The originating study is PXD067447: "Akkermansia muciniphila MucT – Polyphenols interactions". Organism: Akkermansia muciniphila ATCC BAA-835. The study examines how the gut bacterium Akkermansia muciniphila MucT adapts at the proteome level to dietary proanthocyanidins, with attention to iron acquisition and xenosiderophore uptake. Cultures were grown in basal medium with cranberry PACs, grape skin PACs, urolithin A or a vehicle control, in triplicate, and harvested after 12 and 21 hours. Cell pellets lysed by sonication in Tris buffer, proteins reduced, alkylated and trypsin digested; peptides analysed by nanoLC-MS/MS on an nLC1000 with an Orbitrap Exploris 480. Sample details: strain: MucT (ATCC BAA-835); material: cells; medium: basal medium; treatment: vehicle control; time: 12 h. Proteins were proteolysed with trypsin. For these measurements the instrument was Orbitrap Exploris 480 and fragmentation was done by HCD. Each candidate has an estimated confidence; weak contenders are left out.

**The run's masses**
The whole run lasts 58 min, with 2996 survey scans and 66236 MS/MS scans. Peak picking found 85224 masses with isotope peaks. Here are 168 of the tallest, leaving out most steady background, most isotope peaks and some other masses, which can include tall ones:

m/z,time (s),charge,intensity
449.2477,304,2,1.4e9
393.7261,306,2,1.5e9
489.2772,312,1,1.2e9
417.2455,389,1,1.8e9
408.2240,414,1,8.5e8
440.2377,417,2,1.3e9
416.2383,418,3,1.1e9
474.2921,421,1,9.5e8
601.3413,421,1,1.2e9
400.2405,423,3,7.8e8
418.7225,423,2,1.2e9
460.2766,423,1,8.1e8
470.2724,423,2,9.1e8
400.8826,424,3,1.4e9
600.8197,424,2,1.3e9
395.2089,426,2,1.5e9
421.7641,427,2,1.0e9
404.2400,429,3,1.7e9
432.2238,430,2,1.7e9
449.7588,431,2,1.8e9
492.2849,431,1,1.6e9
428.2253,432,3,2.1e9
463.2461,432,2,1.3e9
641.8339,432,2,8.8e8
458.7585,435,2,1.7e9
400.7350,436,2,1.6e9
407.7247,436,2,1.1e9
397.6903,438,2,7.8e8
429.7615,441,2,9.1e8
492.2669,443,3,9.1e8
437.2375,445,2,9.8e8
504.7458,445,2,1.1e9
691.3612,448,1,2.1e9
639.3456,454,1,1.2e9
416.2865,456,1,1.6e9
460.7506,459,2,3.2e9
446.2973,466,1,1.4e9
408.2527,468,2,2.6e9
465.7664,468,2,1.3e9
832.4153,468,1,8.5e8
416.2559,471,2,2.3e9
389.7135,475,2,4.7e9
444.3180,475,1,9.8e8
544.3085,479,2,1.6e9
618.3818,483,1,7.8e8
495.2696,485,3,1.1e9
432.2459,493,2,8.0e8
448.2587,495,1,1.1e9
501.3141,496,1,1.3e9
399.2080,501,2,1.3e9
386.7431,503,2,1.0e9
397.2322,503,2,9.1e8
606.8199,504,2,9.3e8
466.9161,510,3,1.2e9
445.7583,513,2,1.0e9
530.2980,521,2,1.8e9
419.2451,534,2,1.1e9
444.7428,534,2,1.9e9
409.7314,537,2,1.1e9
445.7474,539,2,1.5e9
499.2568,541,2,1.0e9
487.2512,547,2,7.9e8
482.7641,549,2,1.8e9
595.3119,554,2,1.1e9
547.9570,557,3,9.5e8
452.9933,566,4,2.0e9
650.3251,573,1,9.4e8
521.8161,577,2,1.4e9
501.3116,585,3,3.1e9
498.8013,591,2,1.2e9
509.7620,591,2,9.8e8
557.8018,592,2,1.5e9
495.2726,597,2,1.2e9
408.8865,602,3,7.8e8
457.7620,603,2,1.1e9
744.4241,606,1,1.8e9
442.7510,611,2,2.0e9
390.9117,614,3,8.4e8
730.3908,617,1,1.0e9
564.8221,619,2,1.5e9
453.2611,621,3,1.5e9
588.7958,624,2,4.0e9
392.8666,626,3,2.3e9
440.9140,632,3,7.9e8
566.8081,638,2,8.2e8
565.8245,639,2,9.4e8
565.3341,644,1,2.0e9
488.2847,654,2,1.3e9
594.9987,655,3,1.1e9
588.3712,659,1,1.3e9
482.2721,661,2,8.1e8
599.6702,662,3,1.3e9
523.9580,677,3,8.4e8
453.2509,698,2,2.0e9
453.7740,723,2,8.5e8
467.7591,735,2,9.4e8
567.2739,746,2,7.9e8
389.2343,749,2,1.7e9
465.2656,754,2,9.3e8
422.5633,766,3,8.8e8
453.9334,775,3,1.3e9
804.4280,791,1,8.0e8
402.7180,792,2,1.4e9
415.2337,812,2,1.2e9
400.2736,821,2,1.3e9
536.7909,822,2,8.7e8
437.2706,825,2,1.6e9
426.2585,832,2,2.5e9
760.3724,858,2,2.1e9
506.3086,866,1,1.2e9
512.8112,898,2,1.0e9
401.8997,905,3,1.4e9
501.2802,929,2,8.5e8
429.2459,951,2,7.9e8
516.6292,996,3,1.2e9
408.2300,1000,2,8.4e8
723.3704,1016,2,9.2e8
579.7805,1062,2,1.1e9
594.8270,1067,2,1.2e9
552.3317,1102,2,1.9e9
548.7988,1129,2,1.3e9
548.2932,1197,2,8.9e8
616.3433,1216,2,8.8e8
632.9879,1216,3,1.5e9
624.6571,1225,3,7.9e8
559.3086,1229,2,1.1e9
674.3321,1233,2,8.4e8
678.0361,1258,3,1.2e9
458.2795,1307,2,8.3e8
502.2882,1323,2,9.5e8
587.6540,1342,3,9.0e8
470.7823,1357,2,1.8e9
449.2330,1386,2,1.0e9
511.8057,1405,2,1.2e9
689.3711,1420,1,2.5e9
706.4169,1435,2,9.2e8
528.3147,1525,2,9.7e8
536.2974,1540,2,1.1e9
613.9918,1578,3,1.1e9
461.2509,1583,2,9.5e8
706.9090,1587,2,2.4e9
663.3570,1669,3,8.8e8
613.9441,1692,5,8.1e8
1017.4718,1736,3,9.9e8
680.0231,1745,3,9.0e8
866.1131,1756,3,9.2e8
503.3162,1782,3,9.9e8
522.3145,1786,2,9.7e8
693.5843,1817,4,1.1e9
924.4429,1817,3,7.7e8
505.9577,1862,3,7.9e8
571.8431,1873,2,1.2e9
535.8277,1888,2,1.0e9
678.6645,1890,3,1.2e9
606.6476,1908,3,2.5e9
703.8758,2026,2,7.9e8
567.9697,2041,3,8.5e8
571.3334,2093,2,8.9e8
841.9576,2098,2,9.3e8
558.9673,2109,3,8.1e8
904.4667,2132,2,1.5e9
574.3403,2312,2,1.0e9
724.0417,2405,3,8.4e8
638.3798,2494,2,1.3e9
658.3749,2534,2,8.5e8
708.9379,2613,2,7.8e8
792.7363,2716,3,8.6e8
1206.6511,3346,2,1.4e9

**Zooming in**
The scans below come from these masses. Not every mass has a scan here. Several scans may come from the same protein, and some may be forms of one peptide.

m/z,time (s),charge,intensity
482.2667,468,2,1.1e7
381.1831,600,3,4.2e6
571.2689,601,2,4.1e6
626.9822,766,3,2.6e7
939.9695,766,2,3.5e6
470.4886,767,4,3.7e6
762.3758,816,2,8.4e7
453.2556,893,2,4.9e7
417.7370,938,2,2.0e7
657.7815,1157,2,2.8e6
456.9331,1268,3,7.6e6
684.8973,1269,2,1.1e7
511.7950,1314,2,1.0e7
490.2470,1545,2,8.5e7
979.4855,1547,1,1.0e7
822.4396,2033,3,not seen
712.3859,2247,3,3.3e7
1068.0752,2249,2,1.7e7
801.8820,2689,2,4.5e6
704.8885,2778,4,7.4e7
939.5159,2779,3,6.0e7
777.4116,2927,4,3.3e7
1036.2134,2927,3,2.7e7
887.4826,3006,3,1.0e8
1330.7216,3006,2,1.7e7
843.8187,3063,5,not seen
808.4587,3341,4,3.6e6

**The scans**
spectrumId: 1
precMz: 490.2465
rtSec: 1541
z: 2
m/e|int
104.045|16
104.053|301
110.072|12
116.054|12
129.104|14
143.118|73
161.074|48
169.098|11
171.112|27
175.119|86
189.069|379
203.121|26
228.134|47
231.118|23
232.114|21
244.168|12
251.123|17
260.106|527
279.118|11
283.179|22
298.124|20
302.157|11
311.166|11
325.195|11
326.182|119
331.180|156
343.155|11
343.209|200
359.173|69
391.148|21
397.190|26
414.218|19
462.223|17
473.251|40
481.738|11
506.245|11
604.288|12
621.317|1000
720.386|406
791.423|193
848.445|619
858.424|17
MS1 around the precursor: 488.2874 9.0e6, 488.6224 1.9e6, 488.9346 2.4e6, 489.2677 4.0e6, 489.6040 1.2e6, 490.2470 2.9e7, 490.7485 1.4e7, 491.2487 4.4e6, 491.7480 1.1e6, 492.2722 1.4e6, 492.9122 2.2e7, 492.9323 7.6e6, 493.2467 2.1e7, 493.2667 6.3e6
Labelled peaks:
ion	m/z
y1 +R	175.119
y3 +PA	343.209
y5 +MF	621.317
y5 2+	311.166
y6 +V	720.386
y7 +A	791.423
y8 +G	848.445
b2 +MG	189.069
b3 +A	260.106
b4 +V	359.173
y3-NH3	326.182
y4-NH3	473.251
y5-NH3	604.288
a2	161.074
a3	232.114
a4	331.180
int(AV-CO)	143.118
int(PA)	169.098
int(AV)	171.112
int(VM-CO)	203.121
int(GAV)	228.134
int(VM)	231.118
int(MF-CO)	251.123
int(MF)	279.118
imm M	104.053
Candidate: MGAVMFPAR
Match confidence: very strong
Protein: Glutamate--tRNA ligase (gltX, B2UN91)

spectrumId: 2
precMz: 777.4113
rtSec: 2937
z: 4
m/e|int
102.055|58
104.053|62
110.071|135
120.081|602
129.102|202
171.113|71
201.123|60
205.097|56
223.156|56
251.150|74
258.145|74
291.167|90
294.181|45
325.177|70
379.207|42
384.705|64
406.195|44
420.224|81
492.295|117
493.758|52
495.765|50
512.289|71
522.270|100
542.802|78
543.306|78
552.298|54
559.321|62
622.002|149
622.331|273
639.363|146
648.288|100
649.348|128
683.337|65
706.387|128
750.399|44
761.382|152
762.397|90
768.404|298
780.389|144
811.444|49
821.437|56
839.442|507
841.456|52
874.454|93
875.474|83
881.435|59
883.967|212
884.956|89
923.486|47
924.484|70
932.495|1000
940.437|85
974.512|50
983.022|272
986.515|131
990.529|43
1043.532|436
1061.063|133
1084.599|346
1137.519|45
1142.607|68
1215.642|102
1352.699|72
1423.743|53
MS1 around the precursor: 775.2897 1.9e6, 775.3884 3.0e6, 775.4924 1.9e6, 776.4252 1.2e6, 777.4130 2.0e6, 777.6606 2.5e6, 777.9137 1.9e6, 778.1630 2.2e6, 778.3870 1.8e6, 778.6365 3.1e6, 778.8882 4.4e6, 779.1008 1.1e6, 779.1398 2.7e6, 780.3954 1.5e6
Labelled peaks:
ion	m/z
y3 +GSK	291.167
y4 +D	406.195
y6 +NQ	648.288
y7 +L	761.382
y8 +I	874.454
y10 +PL	1084.599
y10 2+	542.802
y11 +M	1215.642
y12 +H	1352.699
y13 +A	1423.743
y16 2+ +PVF	883.967
y17 2+ +P	932.495
y17 3+	622.002
y18 2+ +T	983.022
y20 2+ +GV	1061.063
y27 3+	990.529
b2 +HI	251.150
b3 +Q	379.207
b4 +L	492.295
b5 +F	639.363
b6 +E	768.404
b6 2+	384.705
b7 +A	839.442
b7 2+	420.224
b8 +F	986.515
b8 2+	493.758
b9 +G	1043.532
b9 2+	522.270
b10 +V	1142.607
b11 2+ +T	622.331
y1-H2O	129.102
y17-H2O 2+	923.486
y18-NH3 2+	974.512
b6-H2O	750.399
b7-H2O	821.437
a2	223.156
a7	811.444
int(VT)	201.123
int(FG)	205.097
int(GVT)	258.145
int(PPV)	294.181
int(PPVFA)	512.289
int(PPVFAH)	649.348
int(PVFAHM)	683.337
imm E	102.055
imm M	104.053
imm H	110.071
imm F	120.081
y10 2+ isotope	543.306
Candidate: HIQLFEAFGVTPPVFAHMPLILNQDGSK
Match confidence: very strong
Protein: Glutamate--tRNA ligase (gltX, B2UN91)

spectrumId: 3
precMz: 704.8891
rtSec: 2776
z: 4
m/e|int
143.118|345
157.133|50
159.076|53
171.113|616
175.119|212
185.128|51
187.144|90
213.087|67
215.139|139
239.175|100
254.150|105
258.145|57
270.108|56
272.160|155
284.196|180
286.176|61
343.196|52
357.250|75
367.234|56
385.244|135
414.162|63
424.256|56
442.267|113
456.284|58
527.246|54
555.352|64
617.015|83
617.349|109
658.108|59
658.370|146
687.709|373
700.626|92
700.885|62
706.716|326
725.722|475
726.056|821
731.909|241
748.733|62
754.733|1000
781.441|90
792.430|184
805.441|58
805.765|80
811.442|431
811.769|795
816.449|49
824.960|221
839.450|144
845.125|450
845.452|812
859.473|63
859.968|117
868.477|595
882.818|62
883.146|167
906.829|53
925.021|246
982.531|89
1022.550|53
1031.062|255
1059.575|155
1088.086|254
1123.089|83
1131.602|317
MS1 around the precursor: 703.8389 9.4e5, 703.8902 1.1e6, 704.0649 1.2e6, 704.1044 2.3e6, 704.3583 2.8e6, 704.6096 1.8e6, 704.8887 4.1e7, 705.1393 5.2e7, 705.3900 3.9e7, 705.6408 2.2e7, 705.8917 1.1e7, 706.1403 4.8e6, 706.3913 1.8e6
Labelled peaks:
ion	m/z
y1 +R	175.119
y11 2+	658.370
y12 2+ +F	731.909
y13 2+ +V	781.441
y14 2+ +S	824.960
y15 2+ +S	868.477
y16 2+ +L	925.021
y16 3+	617.015
y17 2+ +D	982.531
y18 2+ +P	1031.062
y18 3+	687.709
y19 2+ +G	1059.575
y19 3+	706.716
y20 2+ +G	1088.086
y20 3+	725.722
y21 2+ +S	1131.602
y21 3+	754.733
y22 3+ +L	792.430
y23 3+ +G	811.442
y24 3+ +T	845.125
y25 3+ +L	882.818
b2 +VA	171.113
b3 +L	284.196
b4 +T	385.244
b5 +G	442.267
b6 +L	555.352
y14-NH3 2+	816.449
y15-H2O 2+	859.473
y15-NH3 2+	859.968
y18-NH3 2+	1022.550
y21-NH3 2+	1123.089
b4-H2O	367.234
b5-H2O	424.256
a2	143.118
a4	357.250
precursor-NH3 4+	700.626
int(AL-CO)	157.133
int(TG)	159.076
int(AL)	185.128
int(LT-CO)	187.144
int(PD)	213.087
int(LT)	215.139
int(LTG-H2O)	254.150
int(GLS)	258.145
int(GPD)	270.108
int(LTG)	272.160
int(ALT)	286.176
int(ALTG)	343.196
y16 3+ isotope	617.349
y20 3+ isotope	726.056
y23 3+ isotope	811.769
y24 3+ isotope	845.452
y25 3+ isotope	883.146
Candidate: VALTGLSGGPDLSSVFSLLGREETVRR
Match confidence: very strong
Protein: Glutamate--tRNA ligase (gltX, B2UN91)

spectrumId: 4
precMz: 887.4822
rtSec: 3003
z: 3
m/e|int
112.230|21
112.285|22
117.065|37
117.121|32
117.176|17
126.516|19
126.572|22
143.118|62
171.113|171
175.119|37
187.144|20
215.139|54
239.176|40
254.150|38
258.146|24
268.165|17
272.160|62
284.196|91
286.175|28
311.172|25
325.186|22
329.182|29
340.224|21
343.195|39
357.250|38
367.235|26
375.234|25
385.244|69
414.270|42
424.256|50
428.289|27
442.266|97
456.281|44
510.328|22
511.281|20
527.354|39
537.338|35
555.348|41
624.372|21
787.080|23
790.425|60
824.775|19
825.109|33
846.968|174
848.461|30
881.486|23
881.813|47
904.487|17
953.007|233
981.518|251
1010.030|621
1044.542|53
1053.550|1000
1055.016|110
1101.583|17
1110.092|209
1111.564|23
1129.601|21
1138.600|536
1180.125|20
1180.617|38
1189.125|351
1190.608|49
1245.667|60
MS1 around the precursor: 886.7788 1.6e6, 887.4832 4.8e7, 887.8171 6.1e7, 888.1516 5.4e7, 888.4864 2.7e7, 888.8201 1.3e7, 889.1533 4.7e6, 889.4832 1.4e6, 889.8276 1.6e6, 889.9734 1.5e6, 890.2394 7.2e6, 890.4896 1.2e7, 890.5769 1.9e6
Relative to scan 3, this peptide measures about 156.10 Da lighter. The peaks in common include scan 3's b2, b3, b4, b5, b6 and y1. Shifted by that mass, divided by the ion's charge: that scan's y15 2+ to 790.425 (y14 2+ here), y16 2+ to 846.968 (y15 2+ here), y17 2+ to 904.487 (y16 2+ here), y18 2+ to 953.007 (y17 2+ here), y19 2+ to 981.518 (y18 2+ here).
Labelled peaks:
ion	m/z
y1 +R	175.119
y3 +TV	375.234
y14 2+	790.425
y15 2+ +L	846.968
y16 2+ +D	904.487
y17 2+ +P	953.007
y18 2+ +G	981.518
y19 2+ +G	1010.030
y20 2+ +S	1053.550
y21 2+ +L	1110.092
y22 2+ +G	1138.600
y23 2+ +T	1189.125
y24 2+ +L	1245.667
b2 +VA	171.113
b3 +L	284.196
b4 +T	385.244
b5 +G	442.266
b6 +L	555.348
y20-H2O 2+	1044.542
y21-NH3 2+	1101.583
y22-H2O 2+	1129.601
y23-H2O 2+	1180.125
y23-NH3 2+	1180.617
b4-H2O	367.235
b5-H2O	424.256
b6-H2O	537.338
b7-H2O	624.372
a2	143.118
a4	357.250
a5	414.270
a6	527.354
precursor-H2O 3+	881.486
precursor-NH3 3+	881.813
int(LT-CO)	187.144
int(LT)	215.139
int(LTG-H2O)	254.150
int(GLS)	258.146
int(ALT-H2O)	268.165
int(LTG)	272.160
int(ALT)	286.175
int(ALTG)	343.195
Candidate: VALTGLSGGPDLSSVFSLLGREETVR
Match confidence: very strong
Protein: Glutamate--tRNA ligase (gltX, B2UN91)

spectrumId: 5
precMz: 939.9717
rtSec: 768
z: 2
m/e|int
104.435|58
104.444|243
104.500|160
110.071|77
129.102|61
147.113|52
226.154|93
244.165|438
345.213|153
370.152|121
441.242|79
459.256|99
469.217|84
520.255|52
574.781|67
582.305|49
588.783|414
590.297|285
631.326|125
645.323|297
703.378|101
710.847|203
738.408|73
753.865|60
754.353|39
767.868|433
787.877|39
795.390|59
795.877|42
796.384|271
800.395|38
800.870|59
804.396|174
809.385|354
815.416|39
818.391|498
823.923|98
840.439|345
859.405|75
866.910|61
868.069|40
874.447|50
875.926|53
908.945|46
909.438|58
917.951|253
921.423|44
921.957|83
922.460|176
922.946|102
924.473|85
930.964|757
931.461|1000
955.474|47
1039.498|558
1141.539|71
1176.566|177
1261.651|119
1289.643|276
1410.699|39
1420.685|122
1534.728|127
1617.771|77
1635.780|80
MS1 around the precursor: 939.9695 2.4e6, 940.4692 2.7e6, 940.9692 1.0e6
Labelled peaks:
ion	m/z
y1 +K	147.113
y2 +P	244.165
y3 +T	345.213
y4 +N	459.256
y5 +M	590.297
y6 +I	703.378
y7 +H	840.439
y8 +D	955.474
y10 +GE	1141.539
y12 +IR	1410.699
y14 2+ +HV	823.923
y15 2+ +T	874.447
b3 +MTH	370.152
b4 +V	469.217
b5 +I	582.305
b6 +R	738.408
b8 +GE	924.473
b9 +D	1039.498
b9 2+	520.255
b10 +H	1176.566
b10 2+	588.783
b11 +I	1289.643
b11 2+	645.323
b12 +M	1420.685
b12 2+	710.847
b13 +N	1534.728
b13 2+	767.868
b14 +T	1635.780
b14 2+	818.391
b15 2+ +P	866.910
y1-H2O	129.102
y2-H2O	226.154
y4-H2O	441.242
y14-NH3 2+	815.416
b14-H2O	1617.771
b14-H2O 2+	809.385
a11	1261.651
precursor-H2O 2+	930.964
precursor-NH3 2+	931.461
imm H	110.071
Candidate: MTHVIRGEDHIMNTPK
Match confidence: very strong
Protein: Glutamate--tRNA ligase (gltX, B2UN91)

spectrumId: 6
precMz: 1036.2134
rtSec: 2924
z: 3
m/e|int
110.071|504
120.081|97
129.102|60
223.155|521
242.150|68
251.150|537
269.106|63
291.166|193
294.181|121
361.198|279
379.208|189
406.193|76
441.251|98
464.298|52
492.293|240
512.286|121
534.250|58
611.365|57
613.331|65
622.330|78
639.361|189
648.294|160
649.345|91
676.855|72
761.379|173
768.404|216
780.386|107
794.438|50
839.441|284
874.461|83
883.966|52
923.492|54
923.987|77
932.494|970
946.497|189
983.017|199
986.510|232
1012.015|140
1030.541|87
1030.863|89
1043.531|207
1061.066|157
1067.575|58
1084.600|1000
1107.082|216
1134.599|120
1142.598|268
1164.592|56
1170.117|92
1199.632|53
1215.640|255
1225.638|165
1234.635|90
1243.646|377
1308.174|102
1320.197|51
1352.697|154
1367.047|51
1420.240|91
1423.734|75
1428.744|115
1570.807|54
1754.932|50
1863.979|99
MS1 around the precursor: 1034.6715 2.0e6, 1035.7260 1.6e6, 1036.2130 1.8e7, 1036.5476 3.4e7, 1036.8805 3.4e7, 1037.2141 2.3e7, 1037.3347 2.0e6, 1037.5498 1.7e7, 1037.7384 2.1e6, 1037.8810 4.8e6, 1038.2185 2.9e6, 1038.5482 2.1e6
The same neutral mass as scan 2, in a different charge state and at about the same time. Recurring here: that scan's y10, y11, y12, y13, y16 2+, y17 2+, y18 2+ and y20 2+.
Labelled peaks:
ion	m/z
y3 +GSK	291.166
y4 +D	406.193
y5 +Q	534.250
y6 +N	648.294
y7 +L	761.379
y8 +I	874.461
y10 +PL	1084.600
y11 +M	1215.640
y12 +H	1352.697
y12 2+	676.855
y13 +A	1423.734
y14 +F	1570.807
y16 2+ +PV	883.966
y17 +P	1863.979
y17 2+	932.494
y18 2+ +T	983.017
y20 2+ +GV	1061.066
y21 2+ +F	1134.599
y22 2+ +A	1170.117
y23 2+ +E	1234.635
y24 2+ +F	1308.174
y26 2+ +QL	1428.744
b2 +HI	251.150
b3 +Q	379.208
b4 +L	492.293
b5 +F	639.361
b6 +E	768.404
b7 +A	839.441
b8 +F	986.510
b9 +G	1043.531
b10 +V	1142.598
b11 +T	1243.646
b11 2+	622.330
b16	1754.932
b17 2+ +H	946.497
b18 2+ +M	1012.015
y1-H2O	129.102
y10-NH3	1067.575
y17-H2O 2+	923.492
y17-NH3 2+	923.987
y26-NH3 2+	1420.240
b3-H2O	361.198
b11-H2O	1225.638
a2	223.155
a4	464.298
a5	611.365
precursor-NH3 3+	1030.541
int(IQ)	242.150
int(HM)	269.106
int(PPV)	294.181
int(PPVF)	441.251
int(PPVFA)	512.286
int(PPVFAH)	649.345
imm H	110.071
imm F	120.081
Candidate: HIQLFEAFGVTPPVFAHMPLILNQDGSK
Match confidence: very strong
Protein: Glutamate--tRNA ligase (gltX, B2UN91)

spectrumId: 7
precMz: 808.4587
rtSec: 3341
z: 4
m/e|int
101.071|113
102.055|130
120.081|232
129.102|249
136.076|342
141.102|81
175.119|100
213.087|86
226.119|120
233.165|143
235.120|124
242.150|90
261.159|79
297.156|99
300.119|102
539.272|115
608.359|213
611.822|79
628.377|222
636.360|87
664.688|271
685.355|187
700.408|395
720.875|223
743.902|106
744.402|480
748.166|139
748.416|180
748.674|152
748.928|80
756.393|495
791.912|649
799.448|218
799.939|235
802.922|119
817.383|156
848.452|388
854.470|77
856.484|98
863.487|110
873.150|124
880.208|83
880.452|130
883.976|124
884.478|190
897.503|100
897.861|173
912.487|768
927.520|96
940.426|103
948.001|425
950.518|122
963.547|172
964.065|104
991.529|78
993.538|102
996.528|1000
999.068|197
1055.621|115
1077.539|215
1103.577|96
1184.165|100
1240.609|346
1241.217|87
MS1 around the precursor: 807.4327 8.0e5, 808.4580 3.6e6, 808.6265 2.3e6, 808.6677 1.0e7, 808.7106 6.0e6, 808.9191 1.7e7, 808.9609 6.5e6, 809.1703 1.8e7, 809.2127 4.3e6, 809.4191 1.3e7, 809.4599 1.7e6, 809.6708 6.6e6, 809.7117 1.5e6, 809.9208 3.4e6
Labelled peaks:
ion	m/z
y1 +R	175.119
y5	628.377
y7 +EV	856.484
y8 +A	927.520
y13 2+	748.928
y14 2+ +T	799.448
y15 2+ +Q	863.487
y17 2+ +TV	963.547
y18 2+ +A	999.068
y19 2+ +I	1055.621
y22 2+ +DAA	1184.165
y25 3+ +PIL	897.503
y28 4+ +PDS	748.166
b3 +AGL	242.150
y15-H2O 2+	854.470
b12-H2O	1103.577
a2	101.071
imm E	102.055
y28 4+ isotope	748.416
y28 4+ 2nd isotope	748.674
Candidate: AGLPDSPILDAAIATVQTKVQTLAEVPDKIR
Match confidence: strong
Protein: Glutamate--tRNA ligase (gltX, B2UN91)

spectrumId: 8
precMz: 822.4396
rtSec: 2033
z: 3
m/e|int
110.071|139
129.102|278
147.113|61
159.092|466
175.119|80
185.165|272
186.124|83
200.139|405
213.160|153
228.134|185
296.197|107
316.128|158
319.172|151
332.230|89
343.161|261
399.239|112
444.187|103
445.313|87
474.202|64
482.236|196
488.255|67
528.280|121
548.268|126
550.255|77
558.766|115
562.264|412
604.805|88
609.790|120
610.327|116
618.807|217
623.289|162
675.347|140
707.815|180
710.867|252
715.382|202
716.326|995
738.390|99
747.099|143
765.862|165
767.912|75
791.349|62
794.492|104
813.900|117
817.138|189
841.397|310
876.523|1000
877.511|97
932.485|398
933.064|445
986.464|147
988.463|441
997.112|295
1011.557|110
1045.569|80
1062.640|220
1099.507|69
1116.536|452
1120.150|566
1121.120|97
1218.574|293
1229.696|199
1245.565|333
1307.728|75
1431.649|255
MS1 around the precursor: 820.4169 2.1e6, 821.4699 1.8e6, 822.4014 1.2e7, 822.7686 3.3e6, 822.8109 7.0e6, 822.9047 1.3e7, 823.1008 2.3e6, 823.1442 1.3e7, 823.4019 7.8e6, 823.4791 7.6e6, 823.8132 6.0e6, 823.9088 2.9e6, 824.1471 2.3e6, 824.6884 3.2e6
Labelled peaks:
ion	m/z
y1 +R	175.119
y8	932.485
y9 +L	1045.569
y11 +IA	1229.696
b7	986.464
b8 2+ +H	562.264
b9 2+ +I	618.807
b10 2+ +I	675.347
b11 2+ +A	710.867
imm H	110.071
imm W	159.092
Candidate: C(+71.04)RWVNQQHIIALPAEEFALR
Match confidence: very weak
Protein: Glutamate--tRNA ligase (gltX, B2UN91), if the peptide is right

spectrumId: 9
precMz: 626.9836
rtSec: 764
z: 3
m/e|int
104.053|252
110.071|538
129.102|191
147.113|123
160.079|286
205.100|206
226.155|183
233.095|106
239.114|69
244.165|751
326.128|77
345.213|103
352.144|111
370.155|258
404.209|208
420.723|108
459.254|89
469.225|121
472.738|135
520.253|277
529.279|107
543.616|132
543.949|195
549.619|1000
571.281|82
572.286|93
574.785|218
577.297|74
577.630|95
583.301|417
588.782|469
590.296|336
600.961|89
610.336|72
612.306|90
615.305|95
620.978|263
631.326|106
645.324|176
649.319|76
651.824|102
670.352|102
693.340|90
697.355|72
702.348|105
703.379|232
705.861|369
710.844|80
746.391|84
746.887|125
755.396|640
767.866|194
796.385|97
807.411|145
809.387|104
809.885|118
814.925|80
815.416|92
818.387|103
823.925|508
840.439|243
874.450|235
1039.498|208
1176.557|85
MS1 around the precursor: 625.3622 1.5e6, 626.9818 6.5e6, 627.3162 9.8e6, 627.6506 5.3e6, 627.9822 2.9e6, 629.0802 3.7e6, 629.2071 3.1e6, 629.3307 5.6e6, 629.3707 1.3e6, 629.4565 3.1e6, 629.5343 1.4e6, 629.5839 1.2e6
The same neutral mass as scan 5, in a different charge state and at about the same time. Recurring here: scan 5's y2, y3, y4, y5, y6, y7, y14 2+ and y15 2+.
Labelled peaks:
ion	m/z
y1 +K	147.113
y2 +P	244.165
y3 +T	345.213
y4 +N	459.254
y5 +M	590.296
y6 +I	703.379
y7 +H	840.439
y7 2+	420.723
y11 2+	649.319
y12 2+ +I	705.861
y13 2+ +V	755.396
y14 2+ +H	823.925
y14 3+	549.619
y15 2+ +T	874.450
y15 3+	583.301
b2 +MT	233.095
b3 +H	370.155
b4 +V	469.225
b9	1039.498
b9 2+	520.253
b10 +H	1176.557
b10 2+	588.782
b11 2+ +I	645.324
b12 2+ +M	710.844
b13 2+ +N	767.866
b14 2+ +T	818.387
y1-H2O	129.102
y2-H2O	226.155
y5-H2O	572.286
y13-H2O 2+	746.391
y13-NH3 2+	746.887
y14-H2O 2+	814.925
y14-NH3 2+	815.416
b3-H2O	352.144
b14-H2O 2+	809.387
a2	205.100
precursor-H2O 3+	620.978
int(TH)	239.114
imm M	104.053
imm H	110.071
b14-H2O 2+ isotope	809.885
Candidate: MTHVIRGEDHIMNTPK
Match confidence: very strong
Protein: Glutamate--tRNA ligase (gltX, B2UN91)

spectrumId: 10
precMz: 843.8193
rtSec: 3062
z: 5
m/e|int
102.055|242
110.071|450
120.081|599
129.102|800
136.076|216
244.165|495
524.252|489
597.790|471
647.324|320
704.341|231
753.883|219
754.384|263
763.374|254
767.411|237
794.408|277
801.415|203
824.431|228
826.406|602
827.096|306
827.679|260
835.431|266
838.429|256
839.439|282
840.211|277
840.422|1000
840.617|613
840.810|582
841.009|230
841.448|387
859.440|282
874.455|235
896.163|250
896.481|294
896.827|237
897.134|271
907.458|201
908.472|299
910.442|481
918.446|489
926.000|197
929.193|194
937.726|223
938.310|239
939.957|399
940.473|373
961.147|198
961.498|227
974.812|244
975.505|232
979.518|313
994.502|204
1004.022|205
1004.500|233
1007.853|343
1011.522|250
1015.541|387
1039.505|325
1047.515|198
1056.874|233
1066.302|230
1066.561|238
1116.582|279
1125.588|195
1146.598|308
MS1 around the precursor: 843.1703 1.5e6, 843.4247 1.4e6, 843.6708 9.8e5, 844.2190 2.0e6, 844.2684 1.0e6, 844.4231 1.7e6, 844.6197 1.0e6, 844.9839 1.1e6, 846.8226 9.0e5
Labelled peaks:
ion	m/z
y2 +PK	244.165
y15 2+	874.455
y16 2+ +M	939.957
y17 2+ +K	1004.022
y25 3+	974.812
y26 3+ +V	1007.853
y27 3+ +F	1056.874
b7	763.374
b8 +F	910.442
b9 +H	1047.515
b9 2+	524.252
b10 2+ +F	597.790
b11 2+ +V	647.324
b12 2+ +N	704.341
b13 2+ +V	753.883
b16 2+ +VDD	918.446
b18 2+ +IE	1039.505
y1-H2O	129.102
b14-H2O 2+	794.408
precursor-H2O 5+	840.211
precursor-NH3 5+	840.422
imm E	102.055
imm H	110.071
imm F	120.081
imm Y	136.076
b13 2+ isotope	754.384
precursor-NH3 5+ isotope	840.617
Candidate: RADGSYIFHFVNVVDDIEMKMTHVIRGEDHIMNTPK
Match confidence: strong
Protein: Glutamate--tRNA ligase (gltX, B2UN91)

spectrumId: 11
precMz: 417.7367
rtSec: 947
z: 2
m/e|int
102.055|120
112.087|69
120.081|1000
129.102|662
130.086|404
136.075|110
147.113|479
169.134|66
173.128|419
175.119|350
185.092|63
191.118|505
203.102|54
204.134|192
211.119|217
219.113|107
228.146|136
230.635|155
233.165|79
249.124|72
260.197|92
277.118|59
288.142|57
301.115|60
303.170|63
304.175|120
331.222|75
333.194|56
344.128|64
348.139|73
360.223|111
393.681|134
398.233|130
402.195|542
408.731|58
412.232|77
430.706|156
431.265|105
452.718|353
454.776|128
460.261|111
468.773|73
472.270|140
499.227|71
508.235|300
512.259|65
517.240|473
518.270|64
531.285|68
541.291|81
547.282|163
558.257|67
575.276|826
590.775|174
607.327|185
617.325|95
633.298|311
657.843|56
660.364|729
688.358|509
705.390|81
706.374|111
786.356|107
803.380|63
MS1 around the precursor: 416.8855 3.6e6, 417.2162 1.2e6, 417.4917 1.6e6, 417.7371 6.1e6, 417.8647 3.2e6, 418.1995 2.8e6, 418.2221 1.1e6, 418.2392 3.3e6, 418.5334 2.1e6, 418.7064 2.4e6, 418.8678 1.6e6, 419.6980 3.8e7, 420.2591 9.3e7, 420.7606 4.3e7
Labelled peaks:
ion	m/z
y1 +K	147.113
y2 +L	260.197
y5 +PFC	607.327
b2 +AR	228.146
b4 +PF	472.270
b5 +C	575.276
b5 2+	288.142
b6 +L	688.358
y1-H2O	129.102
y1-NH3	130.086
b2-NH3	211.119
a5	547.282
a6	660.364
precursor-H2O 2+	408.731
int(PFC)	348.139
imm R-NH3	112.087
imm F	120.081
Candidate: ARPFCLK
Match confidence: very strong
Protein: Glutamate--tRNA ligase (gltX, B2UN91)

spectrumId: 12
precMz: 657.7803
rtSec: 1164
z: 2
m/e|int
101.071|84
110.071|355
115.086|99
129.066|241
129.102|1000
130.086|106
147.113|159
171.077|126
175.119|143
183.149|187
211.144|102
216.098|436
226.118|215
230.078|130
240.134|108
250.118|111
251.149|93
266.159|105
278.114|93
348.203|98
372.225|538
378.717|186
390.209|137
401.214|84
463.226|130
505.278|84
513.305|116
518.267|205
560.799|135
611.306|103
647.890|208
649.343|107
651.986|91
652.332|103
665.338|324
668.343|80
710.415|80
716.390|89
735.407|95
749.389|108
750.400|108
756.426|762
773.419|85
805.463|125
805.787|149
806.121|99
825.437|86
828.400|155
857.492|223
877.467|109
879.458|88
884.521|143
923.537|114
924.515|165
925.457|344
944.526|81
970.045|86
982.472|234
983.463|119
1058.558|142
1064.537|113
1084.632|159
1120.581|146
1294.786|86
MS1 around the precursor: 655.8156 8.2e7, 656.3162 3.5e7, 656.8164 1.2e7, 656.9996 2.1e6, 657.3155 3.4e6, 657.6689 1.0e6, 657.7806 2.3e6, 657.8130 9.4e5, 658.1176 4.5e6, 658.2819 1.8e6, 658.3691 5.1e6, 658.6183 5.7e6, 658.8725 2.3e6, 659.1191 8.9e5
Labelled peaks:
ion	m/z
y1 +R	175.119
y3 +SQ	390.209
y4 +Q	518.267
y5 +F	665.338
y6 +Y	828.400
y7 +P	925.457
y7 2+	463.226
y8 +G	982.472
b3 +GGD	230.078
imm Q	101.071
Candidate: GGDCGPYFQSQR
Match confidence: very strong
Protein: Glutamate--tRNA ligase (gltX, B2UN91)
Probable co-eluting peptide: TNPLHKWKDSQPLTVKPSSLPQK/4 at m/z 658.12, with y1 147.113, b2 216.098, y3 372.225, y7 756.426, b7 877.467, y8 884.521, y10 1084.632

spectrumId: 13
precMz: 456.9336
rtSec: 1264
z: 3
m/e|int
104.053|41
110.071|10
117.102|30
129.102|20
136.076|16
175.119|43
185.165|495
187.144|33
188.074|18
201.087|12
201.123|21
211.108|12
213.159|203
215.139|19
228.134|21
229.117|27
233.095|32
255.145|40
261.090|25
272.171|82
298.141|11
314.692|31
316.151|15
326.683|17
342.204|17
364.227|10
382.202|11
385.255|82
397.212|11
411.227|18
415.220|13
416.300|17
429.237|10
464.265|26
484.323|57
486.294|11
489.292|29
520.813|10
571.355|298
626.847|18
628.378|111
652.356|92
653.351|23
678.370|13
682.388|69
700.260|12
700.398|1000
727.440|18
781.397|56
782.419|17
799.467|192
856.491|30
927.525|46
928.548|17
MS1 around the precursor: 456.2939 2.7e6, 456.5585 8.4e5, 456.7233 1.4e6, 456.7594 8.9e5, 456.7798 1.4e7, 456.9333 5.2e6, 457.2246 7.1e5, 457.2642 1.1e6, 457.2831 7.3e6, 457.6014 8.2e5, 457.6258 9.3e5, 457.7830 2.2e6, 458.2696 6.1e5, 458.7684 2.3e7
Compared with scan 7, the neutral mass is about 1862.03 Da lighter. The peaks in common include scan 7's y1, y5, y7 and y8.
Labelled peaks:
ion	m/z
y1 +R	175.119
y3 +KI	416.300
y5 +PD	628.378
y5 2+	314.692
y6 +V	727.440
y6 2+	364.227
y7 +E	856.491
y8 +A	927.525
y8 2+	464.265
y9 2+ +L	520.813
b2 +VQ	228.134
y11-NH3 2+	626.847
b2-NH3	211.108
Candidate: VQTLAEVPDKIR
Match confidence: strong
Protein: Glutamate--tRNA ligase (gltX, B2UN91)
Probable co-eluting peptide: IVESVLPR/2 at m/z 456.78, with b2 213.159, y2 272.171, b3 342.204, y3 385.255, b4 429.237, y4 484.323, y5 571.355, y6 700.398, y7 799.467

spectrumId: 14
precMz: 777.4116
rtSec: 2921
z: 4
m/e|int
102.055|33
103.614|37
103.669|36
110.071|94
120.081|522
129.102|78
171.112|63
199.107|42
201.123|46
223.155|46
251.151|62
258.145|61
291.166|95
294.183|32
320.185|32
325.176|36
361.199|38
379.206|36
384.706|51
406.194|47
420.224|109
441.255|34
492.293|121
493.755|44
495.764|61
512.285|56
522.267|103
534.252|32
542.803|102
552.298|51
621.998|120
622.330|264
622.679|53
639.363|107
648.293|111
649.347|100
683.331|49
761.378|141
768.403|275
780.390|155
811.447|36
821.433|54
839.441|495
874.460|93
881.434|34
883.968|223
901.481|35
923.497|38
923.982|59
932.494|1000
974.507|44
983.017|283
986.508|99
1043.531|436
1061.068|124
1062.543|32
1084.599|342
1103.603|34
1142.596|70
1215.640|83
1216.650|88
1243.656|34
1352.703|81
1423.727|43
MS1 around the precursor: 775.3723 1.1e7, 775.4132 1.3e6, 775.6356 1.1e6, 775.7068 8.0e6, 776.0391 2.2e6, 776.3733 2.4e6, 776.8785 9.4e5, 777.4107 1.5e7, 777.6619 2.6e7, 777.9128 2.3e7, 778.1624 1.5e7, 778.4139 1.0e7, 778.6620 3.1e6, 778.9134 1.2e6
Same neutral mass as scan 6, at another charge and at about the same time. Shared peaks include that scan's y10, y11, y12, y13, y16 2+, y17 2+, y18 2+ and y20 2+.
Labelled peaks:
ion	m/z
y3 +GSK	291.166
y4 +D	406.194
y5 +Q	534.252
y6 +N	648.293
y7 +L	761.378
y8 +I	874.460
y10 +PL	1084.599
y10 2+	542.803
y11 +M	1215.640
y12 +H	1352.703
y13 +A	1423.727
y16 2+ +PVF	883.968
y17 2+ +P	932.494
y17 3+	621.998
y18 2+ +T	983.017
y20 2+ +GV	1061.068
b2 +HI	251.151
b3 +Q	379.206
b4 +L	492.293
b5 +F	639.363
b5 2+	320.185
b6 +E	768.403
b6 2+	384.706
b7 +A	839.441
b7 2+	420.224
b8 +F	986.508
b8 2+	493.755
b9 +G	1043.531
b9 2+	522.267
b10 +V	1142.596
b11 +T	1243.656
b11 2+	622.330
y1-H2O	129.102
y17-H2O 2+	923.497
y17-NH3 2+	923.982
y18-NH3 2+	974.507
b3-H2O	361.199
b7-H2O	821.433
a2	223.155
a7	811.447
int(TP-CO)	171.112
int(TP)	199.107
int(VT)	201.123
int(GVT)	258.145
int(PPV)	294.183
int(PPVFA)	512.285
int(PPVFAH)	649.347
int(PVFAHM)	683.331
imm E	102.055
imm H	110.071
imm F	120.081
y11 isotope	1216.650
Candidate: HIQLFEAFGVTPPVFAHMPLILNQDGSK
Match confidence: very strong
Protein: Glutamate--tRNA ligase (gltX, B2UN91)

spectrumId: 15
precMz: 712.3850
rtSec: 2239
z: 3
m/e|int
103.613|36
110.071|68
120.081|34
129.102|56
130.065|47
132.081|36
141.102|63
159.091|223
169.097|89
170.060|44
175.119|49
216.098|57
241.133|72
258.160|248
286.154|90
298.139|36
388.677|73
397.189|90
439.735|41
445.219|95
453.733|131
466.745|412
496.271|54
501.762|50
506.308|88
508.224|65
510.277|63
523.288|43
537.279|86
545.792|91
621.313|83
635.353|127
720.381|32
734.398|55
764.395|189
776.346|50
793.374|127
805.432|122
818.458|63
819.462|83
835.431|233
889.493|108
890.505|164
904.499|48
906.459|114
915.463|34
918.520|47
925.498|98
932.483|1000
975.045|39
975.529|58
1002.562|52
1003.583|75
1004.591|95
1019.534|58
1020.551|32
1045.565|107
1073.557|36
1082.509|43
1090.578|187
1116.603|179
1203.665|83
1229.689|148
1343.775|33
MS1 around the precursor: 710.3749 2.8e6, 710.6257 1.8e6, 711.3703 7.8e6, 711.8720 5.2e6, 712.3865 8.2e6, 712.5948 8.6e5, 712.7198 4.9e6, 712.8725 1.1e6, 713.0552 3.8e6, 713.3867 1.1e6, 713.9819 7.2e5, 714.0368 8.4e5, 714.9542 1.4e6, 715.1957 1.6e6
Labelled peaks:
ion	m/z
y1 +R	175.119
y4 +FAL	506.308
y5 +E	635.353
y6 +E	764.395
y7 +A	835.431
y8 +P	932.483
y8 2+	466.745
y9 +L	1045.565
y9 2+	523.288
y10 +A	1116.603
y11 +I	1229.689
y16 2+	925.498
b2 +WV	286.154
b6	793.374
b6 2+	397.189
b7 +I	906.459
b7 2+	453.733
b8 +I	1019.534
b8 2+	510.277
b9 +A	1090.578
b9 2+	545.792
b10 +L	1203.665
y8-NH3	915.463
b6-NH3	776.346
b6-NH3 2+	388.677
b7-NH3 2+	445.219
b8-NH3 2+	501.762
b9-NH3	1073.557
b9-NH3 2+	537.279
a2	258.160
int(PA-CO)	141.102
int(PA)	169.097
int(PAE)	298.139
int(NQQH)	508.224
imm H	110.071
imm F	120.081
imm W	159.091
Candidate: WVNQQHIIALPAEEFALR
Match confidence: very strong
Protein: Glutamate--tRNA ligase (gltX, B2UN91)

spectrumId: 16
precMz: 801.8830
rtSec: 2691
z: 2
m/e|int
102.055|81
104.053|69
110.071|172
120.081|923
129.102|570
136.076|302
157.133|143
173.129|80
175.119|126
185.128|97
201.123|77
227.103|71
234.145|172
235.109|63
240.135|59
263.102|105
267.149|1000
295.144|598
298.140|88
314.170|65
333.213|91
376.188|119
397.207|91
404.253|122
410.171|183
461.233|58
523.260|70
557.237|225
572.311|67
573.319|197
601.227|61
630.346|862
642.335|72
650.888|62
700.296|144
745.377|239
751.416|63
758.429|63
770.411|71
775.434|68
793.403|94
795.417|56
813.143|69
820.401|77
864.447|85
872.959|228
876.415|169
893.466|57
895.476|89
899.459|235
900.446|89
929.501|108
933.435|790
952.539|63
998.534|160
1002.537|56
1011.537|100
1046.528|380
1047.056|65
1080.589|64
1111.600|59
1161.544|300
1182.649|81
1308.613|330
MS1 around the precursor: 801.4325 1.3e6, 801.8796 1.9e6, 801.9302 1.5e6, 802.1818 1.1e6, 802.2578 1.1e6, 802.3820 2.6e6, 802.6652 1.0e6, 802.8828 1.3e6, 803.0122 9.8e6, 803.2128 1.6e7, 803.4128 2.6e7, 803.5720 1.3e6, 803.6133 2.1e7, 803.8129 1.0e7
Labelled peaks:
ion	m/z
y2 +SK	234.145
y3 +V	333.213
y4 +A	404.253
y6 +PE	630.346
y7 +D	745.377
y8 +M	876.415
y9 +G	933.435
y10 +L	1046.528
y11 +D	1161.544
y12 +F	1308.613
b2 +FF	295.144
b4 +FD	557.237
y1-H2O	129.102
a2	267.149
int(PE)	227.103
int(FD-CO)	235.109
int(FD)	263.102
int(PEA)	298.140
int(FDL)	376.188
int(PEAV)	397.207
int(FFD)	410.171
imm E	102.055
imm M	104.053
imm F	120.081
Candidate: FFFDLGMDPEAVSK
Match confidence: very strong
Protein: Glutamate--tRNA ligase (gltX, B2UN91)

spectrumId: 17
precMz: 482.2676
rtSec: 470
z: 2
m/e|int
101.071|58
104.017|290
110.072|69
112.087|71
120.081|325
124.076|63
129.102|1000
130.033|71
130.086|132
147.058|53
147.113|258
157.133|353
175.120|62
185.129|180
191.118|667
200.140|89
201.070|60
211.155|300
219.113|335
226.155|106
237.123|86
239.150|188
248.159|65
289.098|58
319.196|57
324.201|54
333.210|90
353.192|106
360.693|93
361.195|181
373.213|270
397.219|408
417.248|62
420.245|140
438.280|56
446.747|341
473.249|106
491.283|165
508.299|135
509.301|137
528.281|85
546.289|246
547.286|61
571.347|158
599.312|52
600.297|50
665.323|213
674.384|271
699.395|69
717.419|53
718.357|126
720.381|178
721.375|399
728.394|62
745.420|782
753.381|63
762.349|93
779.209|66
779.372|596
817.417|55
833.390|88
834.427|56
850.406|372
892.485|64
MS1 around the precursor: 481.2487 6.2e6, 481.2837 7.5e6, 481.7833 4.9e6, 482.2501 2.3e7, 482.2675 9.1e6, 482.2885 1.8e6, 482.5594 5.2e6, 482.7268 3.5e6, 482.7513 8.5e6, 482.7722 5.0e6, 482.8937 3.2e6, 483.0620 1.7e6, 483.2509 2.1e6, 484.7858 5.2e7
Labelled peaks:
ion	m/z
y1 +K	147.113
y4 +NGV	417.248
y5 +E	546.289
y6 +K	674.384
y7 +A	745.420
y7 2+	373.213
y8 +F	892.485
y8 2+	446.747
b2 +AF	219.113
b5 +AKE	547.286
b7 +NG	718.357
b8 +V	817.417
y1-H2O	129.102
y1-NH3	130.086
y5-H2O	528.281
y7-NH3	728.394
a2	191.118
imm F	120.081
Candidate: AFAKENGVK
Match confidence: very strong
Protein: Glutamate--tRNA ligase (gltX, B2UN91)

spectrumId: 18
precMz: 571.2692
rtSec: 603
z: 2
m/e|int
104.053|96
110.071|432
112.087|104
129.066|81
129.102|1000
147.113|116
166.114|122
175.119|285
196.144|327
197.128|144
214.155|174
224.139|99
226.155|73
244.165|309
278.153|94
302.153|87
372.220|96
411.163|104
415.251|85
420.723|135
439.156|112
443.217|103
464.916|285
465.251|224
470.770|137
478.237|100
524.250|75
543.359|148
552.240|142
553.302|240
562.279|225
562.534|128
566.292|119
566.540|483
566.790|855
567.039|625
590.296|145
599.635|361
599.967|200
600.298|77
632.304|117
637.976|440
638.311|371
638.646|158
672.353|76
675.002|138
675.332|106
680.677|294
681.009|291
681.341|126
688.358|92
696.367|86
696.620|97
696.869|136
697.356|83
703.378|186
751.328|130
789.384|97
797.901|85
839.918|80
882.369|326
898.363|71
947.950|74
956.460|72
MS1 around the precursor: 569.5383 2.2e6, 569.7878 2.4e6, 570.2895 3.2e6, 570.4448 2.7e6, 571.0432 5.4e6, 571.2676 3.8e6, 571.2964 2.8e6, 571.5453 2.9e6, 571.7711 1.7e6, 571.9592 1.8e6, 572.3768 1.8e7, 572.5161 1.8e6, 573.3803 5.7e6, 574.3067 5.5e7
Relative to scan 5, the neutral mass is about 737.41 Da lighter. Recurring here: scan 5's y1, y2, y5 and y6. Moved by the same mass: scan 5's b10 to 439.156 (b4 here), b11 to 552.240 (b5 here), b14 to 898.363 (b8 here).
Labelled peaks:
ion	m/z
y1 +K	147.113
y2 +P	244.165
y5 +MNT	590.296
y6 +I	703.378
y7 2+ +H	420.723
y8 2+ +D	478.237
b4	439.156
b5 +I	552.240
b8 +MNT	898.363
y1-H2O	129.102
y2-H2O	226.155
a4	411.163
imm M	104.053
imm H	110.071
Candidate: GEDHIMNTPK
Match confidence: strong
Protein: Glutamate--tRNA ligase (gltX, B2UN91)

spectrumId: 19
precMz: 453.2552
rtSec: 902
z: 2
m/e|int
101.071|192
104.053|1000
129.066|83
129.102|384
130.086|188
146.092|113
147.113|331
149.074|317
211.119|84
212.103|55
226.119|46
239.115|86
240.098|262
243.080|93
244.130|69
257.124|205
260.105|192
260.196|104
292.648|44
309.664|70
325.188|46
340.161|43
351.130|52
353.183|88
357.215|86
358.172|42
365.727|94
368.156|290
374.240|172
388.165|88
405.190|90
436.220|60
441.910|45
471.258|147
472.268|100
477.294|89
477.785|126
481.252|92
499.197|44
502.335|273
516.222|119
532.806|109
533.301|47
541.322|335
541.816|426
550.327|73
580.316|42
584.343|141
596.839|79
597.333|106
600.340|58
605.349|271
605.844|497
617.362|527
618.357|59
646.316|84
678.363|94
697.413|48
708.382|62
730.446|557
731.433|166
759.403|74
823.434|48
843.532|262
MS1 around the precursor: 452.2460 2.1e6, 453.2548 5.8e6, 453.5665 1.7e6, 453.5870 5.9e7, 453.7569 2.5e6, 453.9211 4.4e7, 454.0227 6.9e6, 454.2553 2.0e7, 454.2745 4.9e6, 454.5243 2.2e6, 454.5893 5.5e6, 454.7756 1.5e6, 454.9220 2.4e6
Labelled peaks:
ion	m/z
y1 +K	147.113
y2 +L	260.196
y5 +PFC(+71.04)	678.363
b4	472.268
b5 +C(+71.04)	646.316
b6 +L	759.403
y1-H2O	129.102
y1-NH3	130.086
b2-NH3	211.119
Candidate: ARPFC(+71.04)LK
Match confidence: weak
Protein: Glutamate--tRNA ligase (gltX, B2UN91), if the peptide is right

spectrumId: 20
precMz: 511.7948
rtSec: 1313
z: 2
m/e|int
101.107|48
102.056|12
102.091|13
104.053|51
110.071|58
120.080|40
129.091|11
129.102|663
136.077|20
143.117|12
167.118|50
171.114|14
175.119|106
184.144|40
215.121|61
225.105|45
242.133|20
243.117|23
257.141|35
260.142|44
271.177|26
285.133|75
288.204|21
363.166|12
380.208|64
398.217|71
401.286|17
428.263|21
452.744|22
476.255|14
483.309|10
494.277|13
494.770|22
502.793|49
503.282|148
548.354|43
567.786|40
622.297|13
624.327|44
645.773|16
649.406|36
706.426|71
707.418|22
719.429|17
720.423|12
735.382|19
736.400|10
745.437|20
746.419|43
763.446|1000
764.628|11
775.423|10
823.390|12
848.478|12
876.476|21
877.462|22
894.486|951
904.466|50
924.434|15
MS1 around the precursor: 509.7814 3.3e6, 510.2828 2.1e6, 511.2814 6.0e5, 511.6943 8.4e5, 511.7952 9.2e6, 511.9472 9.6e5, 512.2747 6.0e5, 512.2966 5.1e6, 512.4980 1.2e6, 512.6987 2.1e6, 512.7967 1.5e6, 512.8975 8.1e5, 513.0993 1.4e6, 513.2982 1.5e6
Labelled peaks:
ion	m/z
y1 +R	175.119
y2 +L	288.204
y3 +I	401.286
y4 +F	548.354
y5 +T	649.406
y6 +G	706.426
y7 +G	763.446
y8 +M	894.486
b2 +KM	260.142
b6	622.297
b7 +I	735.382
b8 +L	848.478
y2-NH3	271.177
y7-H2O	745.437
y7-NH3	746.419
y8-H2O	876.476
y8-NH3	877.462
b2-H2O	242.133
b2-NH3	243.117
a1	101.107
precursor-H2O 2+	502.793
precursor-NH3 2+	503.282
int(GGTF)	363.166
imm M	104.053
imm F	120.080
Candidate: KMGGTFILR
Match confidence: very strong
Protein: Glutamate--tRNA ligase (gltX, B2UN91)

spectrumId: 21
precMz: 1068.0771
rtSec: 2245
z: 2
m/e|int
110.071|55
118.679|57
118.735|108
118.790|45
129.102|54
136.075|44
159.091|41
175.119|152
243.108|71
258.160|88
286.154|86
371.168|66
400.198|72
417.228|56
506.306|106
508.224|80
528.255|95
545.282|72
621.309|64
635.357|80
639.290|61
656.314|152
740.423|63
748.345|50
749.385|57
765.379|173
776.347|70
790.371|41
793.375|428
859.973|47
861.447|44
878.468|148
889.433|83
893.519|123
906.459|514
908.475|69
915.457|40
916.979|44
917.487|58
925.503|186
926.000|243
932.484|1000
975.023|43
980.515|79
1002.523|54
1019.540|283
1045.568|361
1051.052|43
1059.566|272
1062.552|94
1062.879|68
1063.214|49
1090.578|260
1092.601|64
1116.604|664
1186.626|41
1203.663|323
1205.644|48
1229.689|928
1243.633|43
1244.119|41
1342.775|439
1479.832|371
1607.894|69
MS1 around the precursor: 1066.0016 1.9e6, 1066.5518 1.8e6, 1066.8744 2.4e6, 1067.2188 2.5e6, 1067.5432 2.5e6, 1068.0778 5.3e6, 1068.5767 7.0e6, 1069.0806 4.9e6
The same neutral mass as scan 15, in a different charge state and at about the same time. Shared peaks include scan 15's y1, y4, y5, y8, y9, y10, y11 and y16 2+.
Labelled peaks:
ion	m/z
y1 +R	175.119
y4 +FAL	506.306
y5 +E	635.357
y8 +PAE	932.484
y9 +L	1045.568
y10 +A	1116.604
y11 +I	1229.689
y12 +I	1342.775
y13 +H	1479.832
y13 2+	740.423
y14 +Q	1607.894
y16 2+ +NQ	925.503
b2 +WV	286.154
b3 +N	400.198
b4 +Q	528.255
b5 +Q	656.314
b6 +H	793.375
b7 +I	906.459
b8 +I	1019.540
b9 +A	1090.578
b10 +L	1203.663
y8-NH3	915.457
y15-NH3 2+	859.973
y16-NH3 2+	916.979
b5-NH3	639.290
b6-NH3	776.347
b7-NH3	889.433
b8-NH3	1002.523
b10-NH3	1186.626
a2	258.160
a6	765.379
a7	878.468
precursor-NH3 2+	1059.566
int(NQ)	243.108
int(NQQ)	371.168
int(NQQH)	508.224
imm H	110.071
imm W	159.091
y16-NH3 2+ isotope	917.487
y16 2+ isotope	926.000
Candidate: WVNQQHIIALPAEEFALR
Match confidence: very strong
Protein: Glutamate--tRNA ligase (gltX, B2UN91)

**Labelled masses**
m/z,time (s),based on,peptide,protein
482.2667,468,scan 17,AFAKENGVK,gltX
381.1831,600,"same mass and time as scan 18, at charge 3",GEDHIMNTPK,gltX
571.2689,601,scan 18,GEDHIMNTPK,gltX
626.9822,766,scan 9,MTHVIRGEDHIMNTPK,gltX
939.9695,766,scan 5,MTHVIRGEDHIMNTPK,gltX
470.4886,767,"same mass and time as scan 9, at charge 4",MTHVIRGEDHIMNTPK,gltX
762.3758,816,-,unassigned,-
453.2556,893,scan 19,ARPFC(+71.04)LK (only a guess),"gltX, if the peptide is right"
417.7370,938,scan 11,ARPFCLK,gltX
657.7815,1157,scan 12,GGDCGPYFQSQR,gltX
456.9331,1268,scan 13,VQTLAEVPDKIR,gltX
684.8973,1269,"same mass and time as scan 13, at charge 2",VQTLAEVPDKIR,gltX
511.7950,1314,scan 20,KMGGTFILR,gltX
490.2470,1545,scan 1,MGAVMFPAR,gltX
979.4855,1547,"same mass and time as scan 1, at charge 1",MGAVMFPAR,gltX
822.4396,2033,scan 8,C(+71.04)RWVNQQHIIALPAEEFALR (only a guess),"gltX, if the peptide is right"
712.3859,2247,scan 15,WVNQQHIIALPAEEFALR,gltX
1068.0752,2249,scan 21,WVNQQHIIALPAEEFALR,gltX
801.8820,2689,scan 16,FFFDLGMDPEAVSK,gltX
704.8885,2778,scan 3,VALTGLSGGPDLSSVFSLLGREETVRR,gltX
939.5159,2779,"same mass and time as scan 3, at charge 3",VALTGLSGGPDLSSVFSLLGREETVRR,gltX
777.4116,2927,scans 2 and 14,HIQLFEAFGVTPPVFAHMPLILNQDGSK,gltX
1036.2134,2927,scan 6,HIQLFEAFGVTPPVFAHMPLILNQDGSK,gltX
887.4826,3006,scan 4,VALTGLSGGPDLSSVFSLLGREETVR,gltX
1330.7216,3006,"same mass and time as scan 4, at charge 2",VALTGLSGGPDLSSVFSLLGREETVR,gltX
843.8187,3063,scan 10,RADGSYIFHFVNVVDDIEMKMTHVIRGEDHIMNTPK,gltX
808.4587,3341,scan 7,AGLPDSPILDAAIATVQTKVQTLAEVPDKIR,gltX

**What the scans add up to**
- Scans 1, 2, 3, 4, 5, 6, 7, 9, 10, 11, 12, 13, 14, 15, 16, 17, 18, 20 and 21: 15 peptides of Glutamate--tRNA ligase (gltX, B2UN91). These scans cover residues 33-41, 76-87, 148-211, 280-349 and 382-426 of its 433 residues. Scans 8 and 19 may belong here too.